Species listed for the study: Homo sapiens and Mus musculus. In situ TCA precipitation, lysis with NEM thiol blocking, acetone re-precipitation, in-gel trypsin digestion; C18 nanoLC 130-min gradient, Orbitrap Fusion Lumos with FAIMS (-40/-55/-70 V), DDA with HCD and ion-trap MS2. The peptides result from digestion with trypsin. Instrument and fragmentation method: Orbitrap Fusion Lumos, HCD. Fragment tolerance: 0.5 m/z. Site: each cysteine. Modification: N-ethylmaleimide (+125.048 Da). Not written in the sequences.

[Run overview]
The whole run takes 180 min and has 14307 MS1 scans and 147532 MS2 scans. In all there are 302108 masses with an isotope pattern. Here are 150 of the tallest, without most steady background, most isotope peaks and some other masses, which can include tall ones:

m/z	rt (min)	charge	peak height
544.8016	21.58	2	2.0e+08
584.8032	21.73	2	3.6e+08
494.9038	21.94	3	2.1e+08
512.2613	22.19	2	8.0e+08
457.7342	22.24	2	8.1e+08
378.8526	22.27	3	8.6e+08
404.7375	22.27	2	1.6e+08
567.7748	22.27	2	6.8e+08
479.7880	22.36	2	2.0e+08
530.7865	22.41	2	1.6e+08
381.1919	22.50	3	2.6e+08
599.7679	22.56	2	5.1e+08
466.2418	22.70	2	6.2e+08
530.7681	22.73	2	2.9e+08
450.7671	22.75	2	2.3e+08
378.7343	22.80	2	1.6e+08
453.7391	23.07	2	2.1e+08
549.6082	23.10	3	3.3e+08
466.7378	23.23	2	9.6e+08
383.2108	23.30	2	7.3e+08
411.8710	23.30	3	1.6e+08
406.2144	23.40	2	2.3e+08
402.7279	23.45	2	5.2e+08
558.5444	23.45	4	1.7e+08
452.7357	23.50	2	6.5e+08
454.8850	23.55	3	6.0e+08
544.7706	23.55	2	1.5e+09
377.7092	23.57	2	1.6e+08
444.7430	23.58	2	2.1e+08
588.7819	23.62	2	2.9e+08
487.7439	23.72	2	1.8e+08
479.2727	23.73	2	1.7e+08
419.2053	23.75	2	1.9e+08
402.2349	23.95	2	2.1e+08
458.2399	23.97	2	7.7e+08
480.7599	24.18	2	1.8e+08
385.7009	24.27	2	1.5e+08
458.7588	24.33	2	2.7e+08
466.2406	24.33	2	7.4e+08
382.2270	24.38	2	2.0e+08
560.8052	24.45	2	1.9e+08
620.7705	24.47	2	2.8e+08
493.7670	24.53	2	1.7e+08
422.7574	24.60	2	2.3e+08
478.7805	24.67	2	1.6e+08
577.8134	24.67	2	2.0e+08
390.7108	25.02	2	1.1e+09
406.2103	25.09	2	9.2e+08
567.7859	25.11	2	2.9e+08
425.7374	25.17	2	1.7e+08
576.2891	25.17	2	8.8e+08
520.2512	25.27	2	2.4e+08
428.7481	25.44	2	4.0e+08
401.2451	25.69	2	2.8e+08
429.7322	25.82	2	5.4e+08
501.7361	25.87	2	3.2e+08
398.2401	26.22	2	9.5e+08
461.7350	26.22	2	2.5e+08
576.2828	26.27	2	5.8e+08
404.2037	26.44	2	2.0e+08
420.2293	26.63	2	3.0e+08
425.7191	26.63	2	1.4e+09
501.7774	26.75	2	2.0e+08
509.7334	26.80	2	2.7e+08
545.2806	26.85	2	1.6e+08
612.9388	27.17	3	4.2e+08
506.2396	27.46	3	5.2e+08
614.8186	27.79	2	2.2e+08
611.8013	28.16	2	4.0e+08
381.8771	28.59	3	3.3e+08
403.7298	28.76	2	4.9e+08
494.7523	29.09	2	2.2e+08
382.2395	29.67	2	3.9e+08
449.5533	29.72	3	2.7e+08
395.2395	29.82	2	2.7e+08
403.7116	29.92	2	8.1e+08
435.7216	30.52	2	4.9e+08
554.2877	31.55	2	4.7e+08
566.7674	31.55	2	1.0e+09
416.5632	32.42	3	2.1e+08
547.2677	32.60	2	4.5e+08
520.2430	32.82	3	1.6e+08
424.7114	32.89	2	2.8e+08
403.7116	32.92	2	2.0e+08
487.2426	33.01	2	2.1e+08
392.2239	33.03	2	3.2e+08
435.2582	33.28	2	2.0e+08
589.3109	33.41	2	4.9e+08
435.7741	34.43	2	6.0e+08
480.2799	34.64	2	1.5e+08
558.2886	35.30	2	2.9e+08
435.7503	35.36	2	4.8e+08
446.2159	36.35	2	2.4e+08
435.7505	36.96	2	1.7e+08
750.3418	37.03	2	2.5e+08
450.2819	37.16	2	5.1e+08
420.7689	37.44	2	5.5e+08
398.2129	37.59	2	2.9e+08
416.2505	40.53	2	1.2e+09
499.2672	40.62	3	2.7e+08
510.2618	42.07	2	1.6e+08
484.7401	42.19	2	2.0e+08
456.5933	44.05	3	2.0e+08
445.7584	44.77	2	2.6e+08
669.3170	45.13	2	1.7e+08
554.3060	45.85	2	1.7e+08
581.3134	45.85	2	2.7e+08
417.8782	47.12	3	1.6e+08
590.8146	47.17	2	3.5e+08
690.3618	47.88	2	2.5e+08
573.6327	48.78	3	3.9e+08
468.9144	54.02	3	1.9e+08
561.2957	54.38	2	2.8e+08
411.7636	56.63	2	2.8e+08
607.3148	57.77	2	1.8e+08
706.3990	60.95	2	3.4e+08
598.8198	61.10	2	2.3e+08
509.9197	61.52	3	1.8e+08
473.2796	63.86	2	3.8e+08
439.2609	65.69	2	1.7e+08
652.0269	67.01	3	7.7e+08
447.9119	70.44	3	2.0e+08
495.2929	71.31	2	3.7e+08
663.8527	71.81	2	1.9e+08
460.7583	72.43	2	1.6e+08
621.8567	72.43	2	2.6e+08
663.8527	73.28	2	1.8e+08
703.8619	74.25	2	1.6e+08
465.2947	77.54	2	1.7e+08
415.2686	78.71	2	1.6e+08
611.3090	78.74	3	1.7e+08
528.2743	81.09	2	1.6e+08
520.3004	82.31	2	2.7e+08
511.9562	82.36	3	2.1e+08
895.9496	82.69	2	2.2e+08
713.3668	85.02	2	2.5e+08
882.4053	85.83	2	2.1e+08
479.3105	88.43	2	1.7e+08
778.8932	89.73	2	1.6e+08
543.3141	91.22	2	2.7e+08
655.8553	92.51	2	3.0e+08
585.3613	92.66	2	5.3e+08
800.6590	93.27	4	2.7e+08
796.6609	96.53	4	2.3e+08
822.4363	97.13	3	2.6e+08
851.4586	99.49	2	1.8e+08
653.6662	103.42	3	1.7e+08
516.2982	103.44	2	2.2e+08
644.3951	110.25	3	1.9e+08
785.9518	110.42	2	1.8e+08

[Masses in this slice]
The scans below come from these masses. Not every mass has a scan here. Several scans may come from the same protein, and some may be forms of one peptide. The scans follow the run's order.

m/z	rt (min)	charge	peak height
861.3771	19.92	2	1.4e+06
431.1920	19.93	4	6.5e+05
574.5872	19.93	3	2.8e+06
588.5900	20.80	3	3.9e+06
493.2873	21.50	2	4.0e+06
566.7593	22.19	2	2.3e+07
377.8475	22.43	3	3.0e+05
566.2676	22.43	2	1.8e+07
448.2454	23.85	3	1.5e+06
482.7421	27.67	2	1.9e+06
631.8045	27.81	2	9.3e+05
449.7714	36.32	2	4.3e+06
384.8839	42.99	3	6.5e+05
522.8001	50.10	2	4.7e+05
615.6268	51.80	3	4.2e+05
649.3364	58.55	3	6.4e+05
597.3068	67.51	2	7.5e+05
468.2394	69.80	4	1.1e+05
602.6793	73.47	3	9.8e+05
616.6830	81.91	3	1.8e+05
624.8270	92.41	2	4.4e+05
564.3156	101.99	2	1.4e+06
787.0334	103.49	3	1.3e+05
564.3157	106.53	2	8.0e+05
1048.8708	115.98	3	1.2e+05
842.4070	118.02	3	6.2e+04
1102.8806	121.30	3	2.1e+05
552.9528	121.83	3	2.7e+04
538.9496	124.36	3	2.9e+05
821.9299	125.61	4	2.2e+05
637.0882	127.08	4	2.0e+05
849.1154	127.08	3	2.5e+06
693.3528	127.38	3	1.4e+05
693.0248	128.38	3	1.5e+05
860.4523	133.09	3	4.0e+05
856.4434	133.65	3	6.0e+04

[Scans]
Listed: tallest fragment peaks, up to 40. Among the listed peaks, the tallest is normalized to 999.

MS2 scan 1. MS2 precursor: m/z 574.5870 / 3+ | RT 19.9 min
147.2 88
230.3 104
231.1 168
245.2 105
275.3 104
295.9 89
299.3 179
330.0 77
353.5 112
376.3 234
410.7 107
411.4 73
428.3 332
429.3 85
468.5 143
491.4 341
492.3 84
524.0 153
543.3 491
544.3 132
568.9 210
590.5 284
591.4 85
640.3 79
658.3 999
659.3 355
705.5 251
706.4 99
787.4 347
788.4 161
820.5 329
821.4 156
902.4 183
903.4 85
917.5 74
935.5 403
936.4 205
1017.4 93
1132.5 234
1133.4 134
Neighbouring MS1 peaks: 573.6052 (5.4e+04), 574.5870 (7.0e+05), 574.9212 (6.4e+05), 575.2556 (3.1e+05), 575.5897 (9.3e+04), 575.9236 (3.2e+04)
Peptide: RAAEDDEDDDVDTKK (confidence 0.99)
Labelled peaks: [(147.2, "y1"), (275.3, "y2"), (376.3, "y3"), (491.4, "y4"), (590.5, "y5"), (295.9, "y5++"), (705.5, "y6"), (353.5, "y6++"), (820.5, "y7"), (410.7, "y7++"), (935.5, "y8"), (468.5, "y8++"), (299.3, "b3"), (428.3, "b4"), (543.3, "b5"), (658.3, "b6"), (330.0, "b6++"), (787.4, "b7"), (902.4, "b8"), (1017.4, "b9"), (1132.5, "b10"), (917.5, "y8-H2O"), (524.0, "y9-H2O++"), (640.3, "b6-H2O"), (568.9, "p-H2O+++"), (429.3, "b4 isotope"), (492.3, "y4 isotope"), (544.3, "b5 isotope"), (591.4, "y5 isotope"), (659.3, "b6 isotope"), (706.4, "y6 isotope"), (821.4, "y7 isotope"), (903.4, "b8 isotope"), (936.4, "y8 isotope"), (1133.4, "b10 isotope")]

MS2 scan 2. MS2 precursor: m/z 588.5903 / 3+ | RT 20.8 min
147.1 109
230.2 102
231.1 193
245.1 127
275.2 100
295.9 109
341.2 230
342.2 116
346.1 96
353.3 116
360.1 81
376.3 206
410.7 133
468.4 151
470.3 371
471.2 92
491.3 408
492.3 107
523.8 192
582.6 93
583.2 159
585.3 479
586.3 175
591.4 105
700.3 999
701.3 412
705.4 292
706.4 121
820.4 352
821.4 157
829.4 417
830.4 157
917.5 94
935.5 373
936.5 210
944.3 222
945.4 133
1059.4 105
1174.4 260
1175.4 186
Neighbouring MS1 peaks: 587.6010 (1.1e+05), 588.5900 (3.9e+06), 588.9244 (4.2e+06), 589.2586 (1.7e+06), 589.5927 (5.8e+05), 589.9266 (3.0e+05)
Compared with scan 1, the neutral mass is about 42.01 Da heavier. Recurring here: that scan's y4, y5++, y6, y6++, y7, y7++, y8 and y8++. Shifted by that mass: scan 1's b3 to 341.2, b4 to 470.3, b5 to 585.3, b6 to 700.3, b7 to 829.4.
Peptide: (ac)-RAAEDDEDDDVDTKK (confidence 0.80) or something else (confidence 0.20)
Labelled peaks: [(147.1, "y1"), (275.2, "y2"), (376.3, "y3"), (491.3, "y4"), (295.9, "y5++"), (705.4, "y6"), (353.3, "y6++"), (820.4, "y7"), (410.7, "y7++"), (935.5, "y8"), (468.4, "y8++"), (341.2, "b3"), (470.3, "b4"), (585.3, "b5"), (700.3, "b6"), (829.4, "b7"), (944.3, "b8"), (1059.4, "b9"), (1174.4, "b10"), (523.8, "y9-H2O++"), (582.6, "p-H2O+++"), (471.2, "b4 isotope"), (492.3, "y4 isotope"), (586.3, "b5 isotope"), (701.3, "b6 isotope"), (706.4, "y6 isotope"), (821.4, "y7 isotope"), (830.4, "b7 isotope"), (936.5, "y8 isotope"), (945.4, "b8 isotope"), (1175.4, "b10 isotope")]

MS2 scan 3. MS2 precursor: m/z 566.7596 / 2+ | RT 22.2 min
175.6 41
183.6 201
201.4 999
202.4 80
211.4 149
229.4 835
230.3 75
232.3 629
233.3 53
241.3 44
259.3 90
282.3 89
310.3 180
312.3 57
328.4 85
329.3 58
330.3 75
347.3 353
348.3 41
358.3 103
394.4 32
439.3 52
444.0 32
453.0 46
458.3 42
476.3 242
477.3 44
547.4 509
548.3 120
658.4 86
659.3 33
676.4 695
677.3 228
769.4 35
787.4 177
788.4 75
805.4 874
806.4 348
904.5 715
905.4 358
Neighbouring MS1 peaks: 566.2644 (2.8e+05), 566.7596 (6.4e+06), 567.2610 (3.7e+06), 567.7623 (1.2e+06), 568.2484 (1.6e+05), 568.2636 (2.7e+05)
Peptide: EVVEEAEN(deam)GR (confidence 0.90)
Labelled peaks: [(232.3, "y2"), (347.3, "y3"), (476.3, "y4"), (547.4, "y5"), (676.4, "y6"), (805.4, "y7"), (904.5, "y8"), (453.0, "y8++"), (229.4, "b2"), (328.4, "b3"), (330.3, "y3-NH3"), (458.3, "y4-H2O"), (658.4, "y6-H2O"), (787.4, "y7-H2O"), (310.3, "b3-H2O"), (439.3, "b4-H2O"), (201.4, "a2"), (477.3, "y4 isotope"), (548.3, "y5 isotope"), (677.3, "y6 isotope"), (806.4, "y7 isotope"), (905.4, "y8 isotope")]

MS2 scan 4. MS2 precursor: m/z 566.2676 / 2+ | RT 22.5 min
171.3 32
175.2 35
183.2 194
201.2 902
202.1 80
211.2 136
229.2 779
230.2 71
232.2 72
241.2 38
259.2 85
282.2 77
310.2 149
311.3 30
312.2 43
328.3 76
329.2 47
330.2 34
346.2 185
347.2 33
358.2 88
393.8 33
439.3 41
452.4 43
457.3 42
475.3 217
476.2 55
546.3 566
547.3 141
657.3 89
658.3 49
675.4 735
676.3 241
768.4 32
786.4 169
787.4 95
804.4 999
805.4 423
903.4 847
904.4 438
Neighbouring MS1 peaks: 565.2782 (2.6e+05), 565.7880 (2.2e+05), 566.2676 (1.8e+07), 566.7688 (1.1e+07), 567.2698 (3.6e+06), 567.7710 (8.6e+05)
Peptide: EVVEEAENGR (confidence 0.99)
Labelled peaks: [(175.2, "y1"), (232.2, "y2"), (346.2, "y3"), (475.3, "y4"), (546.3, "y5"), (675.4, "y6"), (804.4, "y7"), (903.4, "y8"), (452.4, "y8++"), (229.2, "b2"), (786.4, "b7"), (211.2, "b2-H2O"), (310.2, "b3-H2O"), (439.3, "b4-H2O"), (768.4, "b7-H2O"), (201.2, "a2"), (657.3, "b6 or y6-H2O"), (476.2, "y4 isotope"), (547.3, "y5 isotope"), (676.3, "y6 isotope"), (805.4, "y7 isotope"), (904.4, "y8 isotope")]

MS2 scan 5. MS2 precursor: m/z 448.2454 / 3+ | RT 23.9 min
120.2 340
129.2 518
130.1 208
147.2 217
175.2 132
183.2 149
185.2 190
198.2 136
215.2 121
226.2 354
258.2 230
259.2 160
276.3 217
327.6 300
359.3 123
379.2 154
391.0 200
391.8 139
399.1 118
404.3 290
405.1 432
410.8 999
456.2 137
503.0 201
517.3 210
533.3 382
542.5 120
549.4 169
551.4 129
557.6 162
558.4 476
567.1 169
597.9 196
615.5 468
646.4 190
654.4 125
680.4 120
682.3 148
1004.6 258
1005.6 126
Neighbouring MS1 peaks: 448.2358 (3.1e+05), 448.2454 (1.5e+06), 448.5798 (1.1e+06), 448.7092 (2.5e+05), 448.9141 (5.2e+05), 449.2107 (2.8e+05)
Peptide: LPQTEQELKEK (confidence 0.99)
Labelled peaks: [(147.2, "y1"), (276.3, "y2"), (404.3, "y3"), (517.3, "y4"), (646.4, "y5"), (1004.6, "y8"), (503.0, "y8++"), (567.1, "y9++"), (615.5, "y10++"), (410.8, "y10+++"), (129.2, "y1-H2O"), (258.2, "y2-H2O"), (680.4, "b6-NH3"), (183.2, "a2"), (1005.6, "y8 isotope")]

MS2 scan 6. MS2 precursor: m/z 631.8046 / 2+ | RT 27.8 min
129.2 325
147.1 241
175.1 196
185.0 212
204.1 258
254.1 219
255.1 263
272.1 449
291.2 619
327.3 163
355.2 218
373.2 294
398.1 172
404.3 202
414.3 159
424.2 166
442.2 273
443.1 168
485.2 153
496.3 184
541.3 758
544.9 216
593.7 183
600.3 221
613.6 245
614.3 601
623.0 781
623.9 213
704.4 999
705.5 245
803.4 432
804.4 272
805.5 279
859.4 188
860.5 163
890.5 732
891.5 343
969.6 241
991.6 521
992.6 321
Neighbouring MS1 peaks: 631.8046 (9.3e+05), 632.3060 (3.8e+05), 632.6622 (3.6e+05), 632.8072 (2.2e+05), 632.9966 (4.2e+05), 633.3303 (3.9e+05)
Peptide: (ac)-DNTSVYHISGK (confidence 0.35) or something else (confidence 0.65)
Labelled peaks: [(147.1, "y1"), (204.1, "y2"), (291.2, "y3"), (404.3, "y4"), (541.3, "y5"), (704.4, "y6"), (803.4, "y7"), (890.5, "y8"), (991.6, "y9"), (496.3, "y9++"), (272.1, "b2"), (373.2, "b3"), (859.4, "b7"), (129.2, "y1-H2O"), (254.1, "b2-H2O"), (255.1, "b2-NH3"), (355.2, "b3-H2O"), (442.2, "b4-H2O"), (623.0, "p-H2O++"), (705.5, "y6 isotope"), (804.4, "y7 isotope"), (891.5, "y8 isotope"), (992.6, "y9 isotope")]

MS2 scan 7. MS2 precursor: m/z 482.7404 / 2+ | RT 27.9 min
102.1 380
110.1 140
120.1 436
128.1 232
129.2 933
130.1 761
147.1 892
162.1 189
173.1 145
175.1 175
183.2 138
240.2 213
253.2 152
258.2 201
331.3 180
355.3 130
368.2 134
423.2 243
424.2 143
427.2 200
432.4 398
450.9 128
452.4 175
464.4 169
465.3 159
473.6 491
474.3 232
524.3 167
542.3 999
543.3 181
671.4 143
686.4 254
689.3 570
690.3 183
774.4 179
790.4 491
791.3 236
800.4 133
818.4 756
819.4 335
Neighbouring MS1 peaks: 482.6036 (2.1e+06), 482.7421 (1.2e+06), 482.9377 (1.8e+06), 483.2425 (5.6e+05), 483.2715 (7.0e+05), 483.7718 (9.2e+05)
Peptide: (ac)-LRDDFEK (confidence 0.70) or something else (confidence 0.30)
Labelled peaks: [(147.1, "y1"), (423.2, "y3"), (427.2, "b3"), (542.3, "b4"), (689.3, "b5"), (818.4, "b6"), (129.2, "y1-H2O"), (258.2, "y2-H2O"), (524.3, "b4-H2O"), (671.4, "b5-H2O"), (800.4, "b6-H2O"), (128.1, "a1"), (473.6, "p-H2O++"), (120.1, "Imm-F"), (543.3, "b4 isotope"), (690.3, "b5 isotope"), (819.4, "b6 isotope")]

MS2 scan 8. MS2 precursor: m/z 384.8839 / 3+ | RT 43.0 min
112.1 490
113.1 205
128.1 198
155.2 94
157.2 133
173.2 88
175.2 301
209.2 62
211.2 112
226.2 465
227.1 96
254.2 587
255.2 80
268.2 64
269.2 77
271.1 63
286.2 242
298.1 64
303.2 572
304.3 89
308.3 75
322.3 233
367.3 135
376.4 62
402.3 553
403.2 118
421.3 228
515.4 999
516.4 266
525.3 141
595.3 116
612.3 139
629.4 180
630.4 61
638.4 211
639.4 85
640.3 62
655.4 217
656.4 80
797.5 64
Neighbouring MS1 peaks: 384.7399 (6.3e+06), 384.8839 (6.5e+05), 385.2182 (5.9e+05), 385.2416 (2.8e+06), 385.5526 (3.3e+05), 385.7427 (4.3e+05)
Peptide: (pyro)-QNLLADIQVR (confidence 0.95)
Labelled peaks: [(175.2, "y1"), (402.3, "y3"), (515.4, "y4"), (112.1, "b1"), (226.2, "b2"), (638.4, "b6"), (376.4, "b7++"), (157.2, "y1-H2O"), (797.5, "y7-NH3"), (209.2, "b2-NH3"), (322.3, "b3-NH3"), (367.3, "b7-H2O++"), (403.2, "y3 isotope"), (516.4, "y4 isotope"), (639.4, "b6 isotope")]

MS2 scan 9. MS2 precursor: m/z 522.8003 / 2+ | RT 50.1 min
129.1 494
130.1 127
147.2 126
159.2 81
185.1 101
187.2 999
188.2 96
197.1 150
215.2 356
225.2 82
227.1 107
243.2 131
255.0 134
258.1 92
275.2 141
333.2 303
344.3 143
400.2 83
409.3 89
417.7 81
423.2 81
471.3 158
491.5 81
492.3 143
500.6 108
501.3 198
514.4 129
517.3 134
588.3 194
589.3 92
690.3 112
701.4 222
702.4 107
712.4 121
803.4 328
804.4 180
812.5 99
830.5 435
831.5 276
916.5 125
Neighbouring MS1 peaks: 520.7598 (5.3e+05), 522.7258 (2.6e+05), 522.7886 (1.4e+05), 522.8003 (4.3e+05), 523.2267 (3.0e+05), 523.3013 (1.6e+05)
Peptide: TLEIALEQK (confidence 0.95)
Labelled peaks: [(147.2, "y1"), (275.2, "y2"), (517.3, "y4"), (588.3, "y5"), (701.4, "y6"), (830.5, "y7"), (215.2, "b2"), (344.3, "b3"), (129.1, "y1-H2O"), (812.5, "y7-H2O"), (197.1, "b2-H2O"), (187.2, "a2"), (589.3, "y5 isotope"), (702.4, "y6 isotope"), (831.5, "y7 isotope")]

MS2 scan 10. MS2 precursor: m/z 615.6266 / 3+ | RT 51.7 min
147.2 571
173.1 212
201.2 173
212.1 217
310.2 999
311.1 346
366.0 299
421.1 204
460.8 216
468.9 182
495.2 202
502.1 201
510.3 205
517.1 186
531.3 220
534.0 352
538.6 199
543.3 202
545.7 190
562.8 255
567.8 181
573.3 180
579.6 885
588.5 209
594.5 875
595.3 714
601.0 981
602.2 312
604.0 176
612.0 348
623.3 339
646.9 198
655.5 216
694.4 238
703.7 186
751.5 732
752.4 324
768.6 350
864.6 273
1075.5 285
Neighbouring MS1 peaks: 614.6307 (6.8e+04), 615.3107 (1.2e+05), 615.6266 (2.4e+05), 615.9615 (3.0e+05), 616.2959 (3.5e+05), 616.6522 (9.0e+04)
Peptide: CHEM(ox)KPNLGAIAEYK (confidence 0.99)
Labelled peaks: [(147.2, "y1"), (310.2, "y2"), (510.3, "y4"), (623.3, "y5"), (694.4, "y6"), (751.5, "y7"), (864.6, "y8"), (1075.5, "y10"), (366.0, "b2"), (495.2, "b3"), (612.0, "b10++"), (703.7, "b12++"), (768.6, "b13++"), (538.6, "y10++ or b8-H2O++"), (752.4, "y7 isotope")]

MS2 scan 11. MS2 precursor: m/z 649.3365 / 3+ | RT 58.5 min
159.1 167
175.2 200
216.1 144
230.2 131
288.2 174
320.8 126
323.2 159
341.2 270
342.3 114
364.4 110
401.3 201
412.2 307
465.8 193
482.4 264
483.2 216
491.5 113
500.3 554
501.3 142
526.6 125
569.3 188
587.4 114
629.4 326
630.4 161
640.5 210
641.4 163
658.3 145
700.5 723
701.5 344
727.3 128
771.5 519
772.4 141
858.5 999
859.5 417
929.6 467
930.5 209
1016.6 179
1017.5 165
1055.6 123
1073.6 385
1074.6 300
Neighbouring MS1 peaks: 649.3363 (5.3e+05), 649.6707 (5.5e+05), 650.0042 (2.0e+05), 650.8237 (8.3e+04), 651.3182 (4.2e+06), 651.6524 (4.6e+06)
Peptide: QTQAASASQGSASAAEVLLR (confidence 0.99)
Labelled peaks: [(175.2, "y1"), (288.2, "y2"), (401.3, "y3"), (629.4, "y5"), (700.5, "y6"), (771.5, "y7"), (858.5, "y8"), (929.6, "y9"), (1016.6, "y10"), (1073.6, "y11"), (230.2, "b2"), (587.4, "b6"), (658.3, "b7"), (465.8, "b10++"), (482.4, "y4-H2O"), (1055.6, "y11-H2O"), (341.2, "b3-NH3"), (412.2, "b4-NH3"), (569.3, "b6-H2O"), (727.3, "b8-H2O"), (500.3, "b5 or y4"), (630.4, "y5 isotope"), (701.5, "y6 isotope"), (772.4, "y7 isotope"), (859.5, "y8 isotope"), (1074.6, "y11 isotope")]

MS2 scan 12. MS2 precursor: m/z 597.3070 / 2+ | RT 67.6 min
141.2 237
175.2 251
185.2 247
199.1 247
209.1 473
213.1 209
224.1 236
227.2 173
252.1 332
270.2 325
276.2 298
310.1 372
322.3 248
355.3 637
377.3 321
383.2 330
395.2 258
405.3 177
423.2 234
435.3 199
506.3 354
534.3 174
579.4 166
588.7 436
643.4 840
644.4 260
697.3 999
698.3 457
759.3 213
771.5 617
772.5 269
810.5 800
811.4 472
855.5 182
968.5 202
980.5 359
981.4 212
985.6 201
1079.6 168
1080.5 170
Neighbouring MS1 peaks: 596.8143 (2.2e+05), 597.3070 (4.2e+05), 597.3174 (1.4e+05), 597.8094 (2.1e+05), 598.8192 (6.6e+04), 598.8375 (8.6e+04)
Peptide: EGTLQHAFLR and a sodium ion in place of a proton (+21.982 Da), position not fixed by the fragments (confidence 0.90)
Labelled peaks: [(175.2, "y1"), (435.3, "y3"), (506.3, "y4"), (643.4, "y5"), (322.3, "y5++"), (771.5, "y6"), (985.6, "y8"), (209.1, "b2"), (310.1, "b3"), (423.2, "b4"), (759.3, "b7"), (270.2, "y2-H2O"), (968.5, "y8-NH3"), (405.3, "b4-H2O"), (534.3, "b5-NH3"), (395.2, "a4"), (588.7, "p-H2O++"), (644.4, "y5 isotope"), (772.5, "y6 isotope")]

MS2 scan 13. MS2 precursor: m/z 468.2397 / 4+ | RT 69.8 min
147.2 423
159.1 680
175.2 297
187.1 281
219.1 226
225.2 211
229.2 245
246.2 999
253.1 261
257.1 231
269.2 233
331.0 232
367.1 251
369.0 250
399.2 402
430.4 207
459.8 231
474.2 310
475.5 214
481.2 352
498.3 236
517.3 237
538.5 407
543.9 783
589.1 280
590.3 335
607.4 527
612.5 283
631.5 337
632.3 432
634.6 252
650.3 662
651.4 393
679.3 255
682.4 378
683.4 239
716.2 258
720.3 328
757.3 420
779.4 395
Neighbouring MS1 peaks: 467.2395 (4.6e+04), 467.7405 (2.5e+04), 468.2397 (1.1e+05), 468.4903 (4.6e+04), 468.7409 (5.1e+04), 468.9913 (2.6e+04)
Peptide: GTQAGEIHDLKDMLDVK (confidence 0.98)
Labelled peaks: [(147.2, "y1"), (246.2, "y2"), (474.2, "y4"), (720.3, "y6"), (481.2, "y8++"), (607.4, "y10++"), (757.3, "y13++"), (159.1, "b2"), (229.2, "y2-NH3"), (269.2, "b3-H2O")]

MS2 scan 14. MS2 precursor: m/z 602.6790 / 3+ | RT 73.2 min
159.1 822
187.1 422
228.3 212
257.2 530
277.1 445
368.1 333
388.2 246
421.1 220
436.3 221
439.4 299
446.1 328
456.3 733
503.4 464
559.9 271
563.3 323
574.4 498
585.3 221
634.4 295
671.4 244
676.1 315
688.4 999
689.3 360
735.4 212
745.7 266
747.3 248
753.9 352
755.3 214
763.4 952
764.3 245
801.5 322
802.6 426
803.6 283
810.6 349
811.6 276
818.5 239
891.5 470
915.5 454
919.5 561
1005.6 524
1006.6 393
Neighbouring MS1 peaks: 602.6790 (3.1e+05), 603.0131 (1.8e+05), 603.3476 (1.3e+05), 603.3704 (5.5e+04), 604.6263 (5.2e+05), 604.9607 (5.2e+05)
Peptide: DALRPPLQNINSVQLK (confidence 0.99)
Labelled peaks: [(388.2, "y3"), (574.4, "y5"), (688.4, "y6"), (801.5, "y7"), (915.5, "y8"), (676.1, "y12++"), (753.9, "y13++"), (810.6, "y14++"), (187.1, "b2"), (456.3, "b4"), (277.1, "b5++"), (763.4, "b7"), (891.5, "b8"), (446.1, "b8++"), (1005.6, "b9"), (503.4, "b9++"), (559.9, "b10++"), (671.4, "y6-NH3"), (439.4, "b4-NH3"), (159.1, "a2"), (735.4, "a7"), (689.3, "y6 isotope"), (764.3, "b7 isotope"), (1006.6, "b9 isotope")]

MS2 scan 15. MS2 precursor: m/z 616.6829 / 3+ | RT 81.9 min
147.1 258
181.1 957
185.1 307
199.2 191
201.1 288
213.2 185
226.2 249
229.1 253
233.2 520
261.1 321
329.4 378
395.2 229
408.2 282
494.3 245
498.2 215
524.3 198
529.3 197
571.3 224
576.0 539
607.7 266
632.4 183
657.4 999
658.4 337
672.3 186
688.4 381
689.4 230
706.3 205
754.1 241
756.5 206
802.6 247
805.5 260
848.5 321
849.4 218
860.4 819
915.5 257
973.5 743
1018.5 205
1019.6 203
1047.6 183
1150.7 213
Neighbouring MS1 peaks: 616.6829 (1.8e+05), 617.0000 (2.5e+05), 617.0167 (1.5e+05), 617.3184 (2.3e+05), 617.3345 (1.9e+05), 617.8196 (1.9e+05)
Against scan 14, this peptide measures about 42.01 Da heavier. Recurring here: that scan's y6, y8 and y13++. Shifted by that mass, divided by the ion's charge: scan 14's b2 to 229.1, b4 to 498.2, b7 to 805.5, b9 to 1047.6, b9++ to 524.3.
Peptide: (ac)-DALRPPLQNINSVQLK (confidence 0.85) or something else (confidence 0.15)
Labelled peaks: [(147.1, "y1"), (688.4, "y6"), (915.5, "y8"), (754.1, "y13++"), (229.1, "b2"), (498.2, "b4"), (805.5, "b7"), (1047.6, "b9"), (524.3, "b9++"), (672.3, "b12-H2O++"), (201.1, "a2")]

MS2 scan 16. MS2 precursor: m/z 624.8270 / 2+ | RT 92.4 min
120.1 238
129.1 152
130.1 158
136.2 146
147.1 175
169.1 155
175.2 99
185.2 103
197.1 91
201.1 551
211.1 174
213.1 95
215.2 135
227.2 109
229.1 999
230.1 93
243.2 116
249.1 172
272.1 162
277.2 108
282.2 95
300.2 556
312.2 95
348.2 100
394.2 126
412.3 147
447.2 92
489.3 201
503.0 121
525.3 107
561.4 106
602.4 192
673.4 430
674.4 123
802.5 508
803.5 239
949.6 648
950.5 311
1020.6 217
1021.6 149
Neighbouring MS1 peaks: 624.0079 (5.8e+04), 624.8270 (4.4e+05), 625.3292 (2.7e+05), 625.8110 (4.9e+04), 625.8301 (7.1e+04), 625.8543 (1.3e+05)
Peptide: (ac)-DAAFEALGTALK (confidence 0.60) or something else (confidence 0.40)
Labelled peaks: [(147.1, "y1"), (489.3, "y5"), (602.4, "y6"), (673.4, "y7"), (802.5, "y8"), (949.6, "y9"), (1020.6, "y10"), (229.1, "b2"), (300.2, "b3"), (447.2, "b4"), (129.1, "y1-H2O"), (243.2, "y2-NH3"), (211.1, "b2-H2O"), (282.2, "b3-H2O"), (201.1, "a2"), (272.1, "a3"), (130.1, "a1 or y1-NH3"), (120.1, "Imm-F"), (674.4, "y7 isotope"), (803.5, "y8 isotope"), (950.5, "y9 isotope"), (1021.6, "y10 isotope")]

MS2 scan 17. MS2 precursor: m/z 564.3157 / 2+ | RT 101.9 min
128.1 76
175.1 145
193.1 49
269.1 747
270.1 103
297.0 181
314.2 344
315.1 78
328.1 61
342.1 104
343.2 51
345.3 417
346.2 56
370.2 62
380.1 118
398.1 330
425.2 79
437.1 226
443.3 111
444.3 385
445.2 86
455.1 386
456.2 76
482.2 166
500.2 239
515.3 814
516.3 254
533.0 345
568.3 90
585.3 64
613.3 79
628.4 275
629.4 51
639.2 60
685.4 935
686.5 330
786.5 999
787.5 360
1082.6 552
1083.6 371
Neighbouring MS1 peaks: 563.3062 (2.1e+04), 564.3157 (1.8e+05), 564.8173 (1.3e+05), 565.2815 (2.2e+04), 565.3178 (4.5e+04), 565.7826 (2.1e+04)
Peptide: CLTGLAVGLR (confidence 0.99)
Labelled peaks: [(175.1, "y1"), (345.3, "y3"), (444.3, "y4"), (515.3, "y5"), (628.4, "y6"), (685.4, "y7"), (786.5, "y8"), (342.1, "b2"), (443.3, "b3"), (500.2, "b4"), (613.3, "b5"), (328.1, "y3-NH3"), (425.2, "b3-H2O"), (482.2, "b4-H2O"), (314.2, "a2"), (585.3, "a5"), (445.2, "y4 isotope"), (516.3, "y5 isotope"), (629.4, "y6 isotope"), (686.5, "y7 isotope"), (787.5, "y8 isotope")]

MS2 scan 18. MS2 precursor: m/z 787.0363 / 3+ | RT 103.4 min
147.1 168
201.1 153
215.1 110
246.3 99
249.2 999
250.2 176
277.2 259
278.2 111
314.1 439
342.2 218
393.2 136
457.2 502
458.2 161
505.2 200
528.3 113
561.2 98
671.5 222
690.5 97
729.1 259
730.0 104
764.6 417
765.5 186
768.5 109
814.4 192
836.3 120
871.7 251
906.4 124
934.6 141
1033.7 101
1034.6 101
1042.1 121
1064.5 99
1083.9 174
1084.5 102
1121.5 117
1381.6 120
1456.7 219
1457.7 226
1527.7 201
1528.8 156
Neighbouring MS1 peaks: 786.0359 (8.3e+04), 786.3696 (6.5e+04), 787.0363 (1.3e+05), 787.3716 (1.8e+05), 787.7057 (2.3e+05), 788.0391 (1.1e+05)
Peptide: YICLDVAN(deam)GYSEHFVEFVK (confidence 0.95)
Labelled peaks: [(147.1, "y1"), (246.3, "y2"), (393.2, "y3"), (768.5, "y6"), (1034.6, "y8"), (1121.5, "y9"), (561.2, "y9++"), (671.5, "y11++"), (1456.7, "y12"), (729.1, "y12++"), (1527.7, "y13"), (764.6, "y13++"), (871.7, "y15++"), (1042.1, "y17++"), (277.2, "b2"), (505.2, "b3"), (249.2, "a2"), (1457.7, "y12 isotope"), (1528.8, "y13 isotope")]

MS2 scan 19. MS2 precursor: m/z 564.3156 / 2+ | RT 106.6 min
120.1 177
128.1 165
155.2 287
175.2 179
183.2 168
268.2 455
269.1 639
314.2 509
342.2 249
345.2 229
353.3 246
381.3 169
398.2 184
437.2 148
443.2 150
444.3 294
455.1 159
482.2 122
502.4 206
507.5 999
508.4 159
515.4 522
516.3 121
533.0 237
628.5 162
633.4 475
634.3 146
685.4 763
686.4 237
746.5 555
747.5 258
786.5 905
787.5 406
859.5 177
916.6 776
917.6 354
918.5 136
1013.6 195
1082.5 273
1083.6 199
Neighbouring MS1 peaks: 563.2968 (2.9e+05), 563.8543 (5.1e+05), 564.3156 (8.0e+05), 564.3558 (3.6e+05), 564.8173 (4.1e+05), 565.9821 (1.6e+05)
The same precursor as scan 17, but 5 min later. Recurring here: scan 17's b3, y1, y3, y4, y5, y6, y7 and y8.
Peptide: CLTGLAVGLR (confidence 0.99)
Labelled peaks: [(175.2, "y1"), (345.2, "y3"), (444.3, "y4"), (515.4, "y5"), (628.5, "y6"), (685.4, "y7"), (786.5, "y8"), (342.2, "b2"), (443.2, "b3"), (482.2, "b4-H2O"), (314.2, "a2"), (516.3, "y5 isotope"), (686.4, "y7 isotope"), (787.5, "y8 isotope")]

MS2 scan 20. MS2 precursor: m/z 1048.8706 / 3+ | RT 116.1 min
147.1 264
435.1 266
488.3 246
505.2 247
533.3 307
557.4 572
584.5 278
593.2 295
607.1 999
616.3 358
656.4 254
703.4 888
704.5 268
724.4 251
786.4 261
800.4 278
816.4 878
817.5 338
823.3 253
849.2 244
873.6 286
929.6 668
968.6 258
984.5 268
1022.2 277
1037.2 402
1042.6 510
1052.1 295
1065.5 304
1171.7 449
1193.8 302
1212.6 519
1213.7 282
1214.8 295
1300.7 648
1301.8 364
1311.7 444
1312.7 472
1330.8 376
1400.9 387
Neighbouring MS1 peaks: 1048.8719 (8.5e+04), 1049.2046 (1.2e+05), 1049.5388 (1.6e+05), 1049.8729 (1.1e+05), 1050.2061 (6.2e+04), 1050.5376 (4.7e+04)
Peptide: FPQHTIM(ox)AGNVVTGEM(ox)VEELILSGADIIK (confidence 0.99)
Labelled peaks: [(147.1, "y1"), (488.3, "y4"), (616.3, "y6"), (703.4, "y7"), (816.4, "y8"), (929.6, "y9"), (1042.6, "y10"), (1171.7, "y11"), (1300.7, "y12"), (724.4, "b6"), (557.4, "b10++"), (1212.6, "b11"), (607.1, "b11++"), (1311.7, "b12"), (656.4, "b12++"), (873.6, "b16++"), (1052.1, "b19++"), (593.2, "b5-H2O"), (704.5, "y7 isotope"), (817.5, "y8 isotope"), (1213.7, "b11 isotope"), (1301.8, "y12 isotope")]

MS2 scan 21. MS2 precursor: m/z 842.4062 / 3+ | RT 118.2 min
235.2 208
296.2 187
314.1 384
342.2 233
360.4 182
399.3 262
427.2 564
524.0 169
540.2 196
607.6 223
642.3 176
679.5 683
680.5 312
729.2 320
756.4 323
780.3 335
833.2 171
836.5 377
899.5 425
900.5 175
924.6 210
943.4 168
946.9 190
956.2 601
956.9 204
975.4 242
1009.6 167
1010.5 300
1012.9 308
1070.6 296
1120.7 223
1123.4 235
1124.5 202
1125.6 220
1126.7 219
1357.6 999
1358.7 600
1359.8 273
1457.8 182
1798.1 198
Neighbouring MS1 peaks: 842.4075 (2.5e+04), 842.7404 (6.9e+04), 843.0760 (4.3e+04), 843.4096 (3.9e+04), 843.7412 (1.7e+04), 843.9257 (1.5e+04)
Peptide: STPTDLILCVPHLYSCLEDR (confidence 0.90)
Labelled peaks: [(1010.5, "y7"), (1123.4, "y8"), (1357.6, "y10"), (679.5, "y10++"), (729.2, "y11++"), (1798.1, "y13"), (899.5, "y13++"), (956.2, "y14++"), (1012.9, "y15++"), (1120.7, "y17++"), (946.9, "y14-H2O++"), (836.5, "p-H2O+++"), (1124.5, "y8 isotope"), (1358.7, "y10 isotope")]

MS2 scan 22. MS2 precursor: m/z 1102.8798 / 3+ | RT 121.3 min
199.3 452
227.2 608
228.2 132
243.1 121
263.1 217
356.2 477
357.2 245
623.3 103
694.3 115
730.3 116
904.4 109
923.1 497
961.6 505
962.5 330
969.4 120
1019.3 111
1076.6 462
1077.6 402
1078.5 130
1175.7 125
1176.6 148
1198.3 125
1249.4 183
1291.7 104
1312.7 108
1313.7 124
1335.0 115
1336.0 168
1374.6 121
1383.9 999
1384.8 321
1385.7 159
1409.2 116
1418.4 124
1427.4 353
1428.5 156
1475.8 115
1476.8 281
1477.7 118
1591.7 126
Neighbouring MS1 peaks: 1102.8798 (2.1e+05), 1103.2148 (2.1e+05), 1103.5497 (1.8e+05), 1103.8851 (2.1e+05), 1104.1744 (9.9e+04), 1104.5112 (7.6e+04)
Peptide: LLEVSPGDTGWDVFSLDYHVDGPIATVFTR (confidence 0.90)
Labelled peaks: [(623.3, "y5"), (694.3, "y6"), (904.4, "y8"), (961.6, "y9"), (1076.6, "y10"), (1175.7, "y11"), (1312.7, "y12"), (1475.8, "y13"), (1019.3, "y18++"), (1198.3, "y21++"), (1335.0, "y24++"), (227.2, "b2"), (356.2, "b3"), (199.3, "a2"), (969.4, "y17++ or b10"), (1374.6, "y25-NH3++ or y25-H2O++"), (962.5, "y9 isotope"), (1077.6, "y10 isotope")]

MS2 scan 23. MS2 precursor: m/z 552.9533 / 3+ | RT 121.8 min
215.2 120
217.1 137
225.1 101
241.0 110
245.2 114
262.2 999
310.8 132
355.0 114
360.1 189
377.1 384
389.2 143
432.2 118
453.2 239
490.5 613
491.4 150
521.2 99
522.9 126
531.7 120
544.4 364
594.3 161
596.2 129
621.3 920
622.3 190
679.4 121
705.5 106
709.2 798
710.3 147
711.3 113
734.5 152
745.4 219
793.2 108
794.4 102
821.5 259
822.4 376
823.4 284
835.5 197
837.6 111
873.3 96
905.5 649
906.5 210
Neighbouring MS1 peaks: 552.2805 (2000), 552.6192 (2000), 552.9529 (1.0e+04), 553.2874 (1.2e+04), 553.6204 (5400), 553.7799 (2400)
Peptide: (ac)-DLMHGLITLMLDSR (confidence 0.85) or something else (confidence 0.15)
Labelled peaks: [(262.2, "y2"), (377.1, "y3"), (490.5, "y4"), (621.3, "y5"), (734.5, "y6"), (835.5, "y7"), (531.7, "y9++"), (596.2, "b5"), (709.2, "b6"), (822.4, "b7"), (245.2, "y2-NH3"), (360.1, "y3-NH3"), (521.2, "b4-H2O"), (905.5, "b8-H2O"), (491.4, "y4 isotope"), (622.3, "y5 isotope"), (710.3, "b6 isotope"), (906.5, "b8-H2O isotope")]

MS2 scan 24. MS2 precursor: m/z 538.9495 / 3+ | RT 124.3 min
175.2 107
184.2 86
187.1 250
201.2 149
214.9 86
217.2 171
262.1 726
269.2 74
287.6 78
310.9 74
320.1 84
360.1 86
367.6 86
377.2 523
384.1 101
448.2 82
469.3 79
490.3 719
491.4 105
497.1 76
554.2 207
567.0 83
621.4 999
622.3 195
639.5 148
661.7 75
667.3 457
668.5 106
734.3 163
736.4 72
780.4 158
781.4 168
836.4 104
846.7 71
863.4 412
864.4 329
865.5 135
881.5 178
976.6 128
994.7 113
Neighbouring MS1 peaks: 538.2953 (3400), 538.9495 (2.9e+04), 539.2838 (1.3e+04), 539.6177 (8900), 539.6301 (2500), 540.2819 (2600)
Compared with scan 23, the neutral mass is about 42.01 Da lighter. The peaks in common include scan 23's y2, y3, y4, y5 and y6. Moved by the same mass: scan 23's b5 to 554.2, b6 to 667.3, b7 to 780.4.
Peptide: DLMHGLITLMLDSR (confidence 0.99)
Labelled peaks: [(175.2, "y1"), (262.1, "y2"), (377.2, "y3"), (490.3, "y4"), (621.4, "y5"), (734.3, "y6"), (367.6, "y6++"), (360.1, "b3"), (497.1, "b4"), (554.2, "b5"), (667.3, "b6"), (780.4, "b7"), (881.5, "b8"), (994.7, "b9"), (863.4, "b8-H2O"), (976.6, "b9-H2O"), (668.5, "b12-H2O++"), (201.2, "a2"), (469.3, "a4"), (491.4, "y4 isotope"), (622.3, "y5 isotope")]

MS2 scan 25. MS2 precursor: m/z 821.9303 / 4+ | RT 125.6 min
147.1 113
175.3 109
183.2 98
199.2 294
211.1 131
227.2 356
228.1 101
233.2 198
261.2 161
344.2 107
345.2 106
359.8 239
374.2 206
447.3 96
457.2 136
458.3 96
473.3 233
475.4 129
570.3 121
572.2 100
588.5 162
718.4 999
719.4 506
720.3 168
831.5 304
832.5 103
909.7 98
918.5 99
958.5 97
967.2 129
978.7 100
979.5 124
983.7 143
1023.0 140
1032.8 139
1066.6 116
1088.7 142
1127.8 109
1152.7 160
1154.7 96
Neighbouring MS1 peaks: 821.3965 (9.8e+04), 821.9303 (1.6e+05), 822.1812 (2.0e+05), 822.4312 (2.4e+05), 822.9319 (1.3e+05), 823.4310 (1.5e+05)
Peptide: LLFTLLSEEEYHLTENEASSFIPYLVVK (confidence 0.90)
Labelled peaks: [(147.1, "y1"), (458.3, "y4"), (718.4, "y6"), (359.8, "y6++"), (831.5, "y7"), (978.7, "y8"), (1152.7, "y10"), (227.2, "b2"), (374.2, "b3"), (475.4, "b4"), (588.5, "b5"), (967.2, "b16++"), (457.2, "b4-H2O"), (570.3, "b5-H2O"), (199.2, "a2"), (447.3, "a4"), (1023.0, "b17-NH3++ or b17-H2O++"), (719.4, "y6 isotope"), (832.5, "y7 isotope")]

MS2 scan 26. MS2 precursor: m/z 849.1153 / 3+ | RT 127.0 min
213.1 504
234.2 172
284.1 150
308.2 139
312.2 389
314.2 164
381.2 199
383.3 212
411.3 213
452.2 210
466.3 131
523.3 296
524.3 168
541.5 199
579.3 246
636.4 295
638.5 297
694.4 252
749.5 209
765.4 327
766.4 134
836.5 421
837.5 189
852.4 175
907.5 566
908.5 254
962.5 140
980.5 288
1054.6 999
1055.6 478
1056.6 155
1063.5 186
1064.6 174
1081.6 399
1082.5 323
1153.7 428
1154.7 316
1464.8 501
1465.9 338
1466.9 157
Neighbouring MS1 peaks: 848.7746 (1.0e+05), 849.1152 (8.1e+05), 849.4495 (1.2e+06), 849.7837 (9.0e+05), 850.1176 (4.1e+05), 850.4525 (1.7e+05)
Peptide: GIHSAIDASQTPDVVFASILAAFSK (confidence 0.99)
Labelled peaks: [(234.2, "y2"), (381.2, "y3"), (452.2, "y4"), (523.3, "y5"), (636.4, "y6"), (749.5, "y7"), (836.5, "y8"), (907.5, "y9"), (1054.6, "y10"), (1153.7, "y11"), (1464.8, "y14"), (308.2, "b3"), (466.3, "b5"), (579.3, "b6"), (694.4, "b7"), (765.4, "b8"), (383.3, "b8++"), (852.4, "b9"), (980.5, "b10"), (1081.6, "b11"), (541.5, "b11++"), (962.5, "b10-H2O"), (1063.5, "b11-H2O"), (638.5, "b13-H2O++"), (766.4, "b8 isotope"), (837.5, "y8 isotope"), (908.5, "y9 isotope"), (1055.6, "y10 isotope"), (1082.5, "b11 isotope"), (1154.7, "y11 isotope"), (1465.9, "y14 isotope")]

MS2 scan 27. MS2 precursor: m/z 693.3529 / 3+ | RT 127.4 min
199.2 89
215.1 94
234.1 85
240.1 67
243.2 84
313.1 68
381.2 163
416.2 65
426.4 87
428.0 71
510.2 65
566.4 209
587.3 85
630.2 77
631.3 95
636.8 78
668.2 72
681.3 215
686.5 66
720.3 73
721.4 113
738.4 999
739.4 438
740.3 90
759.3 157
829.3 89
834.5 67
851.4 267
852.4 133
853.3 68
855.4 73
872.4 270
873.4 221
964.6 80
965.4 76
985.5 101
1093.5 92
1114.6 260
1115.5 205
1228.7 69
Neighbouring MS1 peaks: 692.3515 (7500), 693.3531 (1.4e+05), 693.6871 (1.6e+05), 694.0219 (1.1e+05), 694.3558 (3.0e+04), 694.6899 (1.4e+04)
Peptide: DGLSAWELIELIGN(deam)GQFSK (confidence 0.95)
Labelled peaks: [(234.1, "y2"), (381.2, "y3"), (566.4, "y5"), (681.3, "y6"), (738.4, "y7"), (851.4, "y8"), (426.4, "y8++"), (964.6, "y9"), (1093.5, "y10"), (630.2, "b6"), (759.3, "b7"), (872.4, "b8"), (985.5, "b9"), (1114.6, "b10"), (720.3, "y7-H2O"), (721.4, "y7-NH3"), (834.5, "y8-NH3"), (855.4, "b8-NH3"), (416.2, "a5"), (739.4, "y7 isotope"), (852.4, "y8 isotope"), (1115.5, "b10 isotope")]

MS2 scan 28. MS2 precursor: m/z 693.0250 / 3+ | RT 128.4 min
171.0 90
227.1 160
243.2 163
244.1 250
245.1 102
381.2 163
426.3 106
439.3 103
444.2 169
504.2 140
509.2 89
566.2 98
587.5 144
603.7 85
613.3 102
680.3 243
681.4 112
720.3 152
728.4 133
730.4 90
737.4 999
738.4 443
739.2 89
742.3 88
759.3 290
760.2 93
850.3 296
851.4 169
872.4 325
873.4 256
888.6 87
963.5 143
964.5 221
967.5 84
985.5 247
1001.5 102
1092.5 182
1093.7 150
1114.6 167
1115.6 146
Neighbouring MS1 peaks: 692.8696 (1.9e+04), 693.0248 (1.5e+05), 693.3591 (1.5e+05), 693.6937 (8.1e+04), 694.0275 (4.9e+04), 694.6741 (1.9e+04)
Compared with scan 27, this peptide measures about 0.98 Da lighter. The peaks in common include scan 27's b7, b8, b9, b10, y3 and y5.
Peptide: DGLSAWELIELIGNGQFSK (confidence 0.99)
Labelled peaks: [(381.2, "y3"), (509.2, "y4"), (566.2, "y5"), (680.3, "y6"), (737.4, "y7"), (850.3, "y8"), (963.5, "y9"), (1092.5, "y10"), (603.7, "y11++"), (444.2, "b5"), (759.3, "b7"), (872.4, "b8"), (985.5, "b9"), (1114.6, "b10"), (720.3, "y7-NH3"), (967.5, "b9-H2O"), (681.4, "y6 isotope"), (738.4, "y7 isotope"), (760.2, "b7 isotope"), (851.4, "y8 isotope"), (1093.7, "y10 isotope"), (1115.6, "b10 isotope")]

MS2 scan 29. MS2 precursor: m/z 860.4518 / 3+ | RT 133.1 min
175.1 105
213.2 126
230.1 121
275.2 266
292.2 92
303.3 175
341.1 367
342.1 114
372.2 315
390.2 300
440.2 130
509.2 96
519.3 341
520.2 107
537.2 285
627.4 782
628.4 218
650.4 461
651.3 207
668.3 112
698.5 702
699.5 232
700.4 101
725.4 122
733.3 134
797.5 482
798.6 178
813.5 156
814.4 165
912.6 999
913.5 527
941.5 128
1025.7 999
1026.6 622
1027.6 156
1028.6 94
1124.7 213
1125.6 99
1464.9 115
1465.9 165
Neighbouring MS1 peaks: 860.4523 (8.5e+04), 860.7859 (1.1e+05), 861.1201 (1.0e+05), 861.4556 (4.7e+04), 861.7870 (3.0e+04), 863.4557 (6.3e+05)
Peptide: (ac)-LFSFLYQSSPDQVIDVAPELLR (confidence 0.85) or something else (confidence 0.15)
Labelled peaks: [(175.1, "y1"), (627.4, "y5"), (698.5, "y6"), (797.5, "y7"), (912.6, "y8"), (1025.7, "y9"), (1124.7, "y10"), (1464.9, "y13"), (733.3, "y13++"), (303.3, "b2"), (390.2, "b3"), (537.2, "b4"), (650.4, "b5"), (813.5, "b6"), (372.2, "b3-H2O"), (275.2, "a2"), (941.5, "b7 or b16++"), (628.4, "y5 isotope"), (651.3, "b5 isotope"), (699.5, "y6 isotope"), (798.6, "y7 isotope"), (913.5, "y8 isotope"), (1026.6, "y9 isotope"), (1125.6, "y10 isotope")]

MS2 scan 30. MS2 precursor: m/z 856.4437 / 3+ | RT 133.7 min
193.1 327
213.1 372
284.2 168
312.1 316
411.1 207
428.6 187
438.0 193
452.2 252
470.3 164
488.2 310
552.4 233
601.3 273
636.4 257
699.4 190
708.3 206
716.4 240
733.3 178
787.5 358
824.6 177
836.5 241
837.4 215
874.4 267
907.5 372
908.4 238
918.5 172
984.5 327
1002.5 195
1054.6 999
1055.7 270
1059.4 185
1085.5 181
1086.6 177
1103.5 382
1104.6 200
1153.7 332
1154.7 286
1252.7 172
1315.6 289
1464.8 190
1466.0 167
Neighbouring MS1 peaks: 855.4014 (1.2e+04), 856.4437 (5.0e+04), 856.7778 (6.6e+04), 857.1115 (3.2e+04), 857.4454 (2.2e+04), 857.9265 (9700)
Peptide: no confident match

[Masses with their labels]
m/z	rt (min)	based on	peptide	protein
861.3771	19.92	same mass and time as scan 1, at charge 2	RAAEDDEDDDVDTKK	PTMA
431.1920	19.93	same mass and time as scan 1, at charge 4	RAAEDDEDDDVDTKK	PTMA
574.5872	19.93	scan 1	RAAEDDEDDDVDTKK	PTMA
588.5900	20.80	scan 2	(ac)-RAAEDDEDDDVDTKK (uncertain)	PTMA, if the peptide is right
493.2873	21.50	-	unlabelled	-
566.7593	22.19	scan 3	EVVEEAEN(deam)GR	PTMA
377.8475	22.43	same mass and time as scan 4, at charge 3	EVVEEAENGR	PTMA
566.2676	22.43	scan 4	EVVEEAENGR	PTMA
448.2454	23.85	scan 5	LPQTEQELKEK	SMC4
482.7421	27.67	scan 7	(ac)-LRDDFEK (uncertain)	THRAP3, if the peptide is right
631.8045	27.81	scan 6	(ac)-DNTSVYHISGK (only a guess)	SMC4, if the peptide is right
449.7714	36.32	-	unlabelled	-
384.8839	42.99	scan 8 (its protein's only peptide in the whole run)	(pyro)-QNLLADIQVR	EME1 (rests on one peptide)
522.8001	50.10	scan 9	TLEIALEQK	ERC1
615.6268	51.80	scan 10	CHEM(ox)KPNLGAIAEYK	SMC4
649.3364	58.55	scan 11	QTQAASASQGSASAAEVLLR	NCLN
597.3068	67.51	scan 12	EGTLQHAFLR + a sodium ion in place of a proton (+21.982 Da) (site open)	NCLN
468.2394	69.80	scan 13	GTQAGEIHDLKDMLDVK	ERC1
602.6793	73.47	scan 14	DALRPPLQNINSVQLK	CKAP5
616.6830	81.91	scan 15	(ac)-DALRPPLQNINSVQLK	CKAP5
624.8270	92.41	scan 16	(ac)-DAAFEALGTALK (uncertain)	CKAP5, if the peptide is right
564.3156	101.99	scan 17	CLTGLAVGLR	CKAP5
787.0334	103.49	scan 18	YICLDVAN(deam)GYSEHFVEFVK	GMPR2
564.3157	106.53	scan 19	CLTGLAVGLR	CKAP5
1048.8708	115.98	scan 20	FPQHTIM(ox)AGNVVTGEM(ox)VEELILSGADIIK	GMPR2
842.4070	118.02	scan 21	STPTDLILCVPHLYSCLEDR	CKAP5
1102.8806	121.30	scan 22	LLEVSPGDTGWDVFSLDYHVDGPIATVFTR	TUBGCP3
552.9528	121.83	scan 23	(ac)-DLMHGLITLMLDSR	CKAP5
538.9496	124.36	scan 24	DLMHGLITLMLDSR	CKAP5
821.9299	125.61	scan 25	LLFTLLSEEEYHLTENEASSFIPYLVVK	CKAP5
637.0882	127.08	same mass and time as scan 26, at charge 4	GIHSAIDASQTPDVVFASILAAFSK	AK2
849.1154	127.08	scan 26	GIHSAIDASQTPDVVFASILAAFSK	AK2
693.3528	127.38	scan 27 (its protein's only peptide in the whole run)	DGLSAWELIELIGN(deam)GQFSK	Swap70 (rests on one peptide)
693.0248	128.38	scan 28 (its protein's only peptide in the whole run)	DGLSAWELIELIGNGQFSK	Swap70 (rests on one peptide)
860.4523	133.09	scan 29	(ac)-LFSFLYQSSPDQVIDVAPELLR	IPO4
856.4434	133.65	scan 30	unlabelled	-

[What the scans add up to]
- Scans 1, 3 and 4: 2 peptides of Prothymosin alpha (PTMA, P06454, Homo sapiens). These scans cover residues 22-31 and 90-104 of its 111 residues. Scan 2 may belong here too.
- Scans 5 and 10: 2 peptides of Structural maintenance of chromosomes protein 4 (SMC4, Q9NTJ3, Homo sapiens). These scans cover residues 548-558 and 1083-1097 of its 1288 residues. Scan 6 may belong here too.
- Scans 9 and 13: 2 peptides of ELKS/Rab6-interacting/CAST family member 1 (ERC1, Q8IUD2, Homo sapiens). These scans cover residues 553-569 and 698-706 of its 1116 residues.
- Scans 11 and 12: 2 peptides of BOS complex subunit NCLN (NCLN, Q969V3, Homo sapiens). These scans cover residues 158-177 and 330-339 of its 563 residues.
- Scans 14, 15, 17, 19, 21, 23, 24 and 25: 5 peptides of Cytoskeleton-associated protein 5 (CKAP5, Q14008, Homo sapiens). These scans cover residues 197-212, 343-352, 1011-1030, 1270-1297 and 1641-1654 of its 2032 residues. Scan 16 may belong here too.
- Scans 18 and 20: 2 peptides of GMP reductase 2 (GMPR2, Q9P2T1, Homo sapiens). These scans cover residues 125-143 and 149-177 of its 348 residues.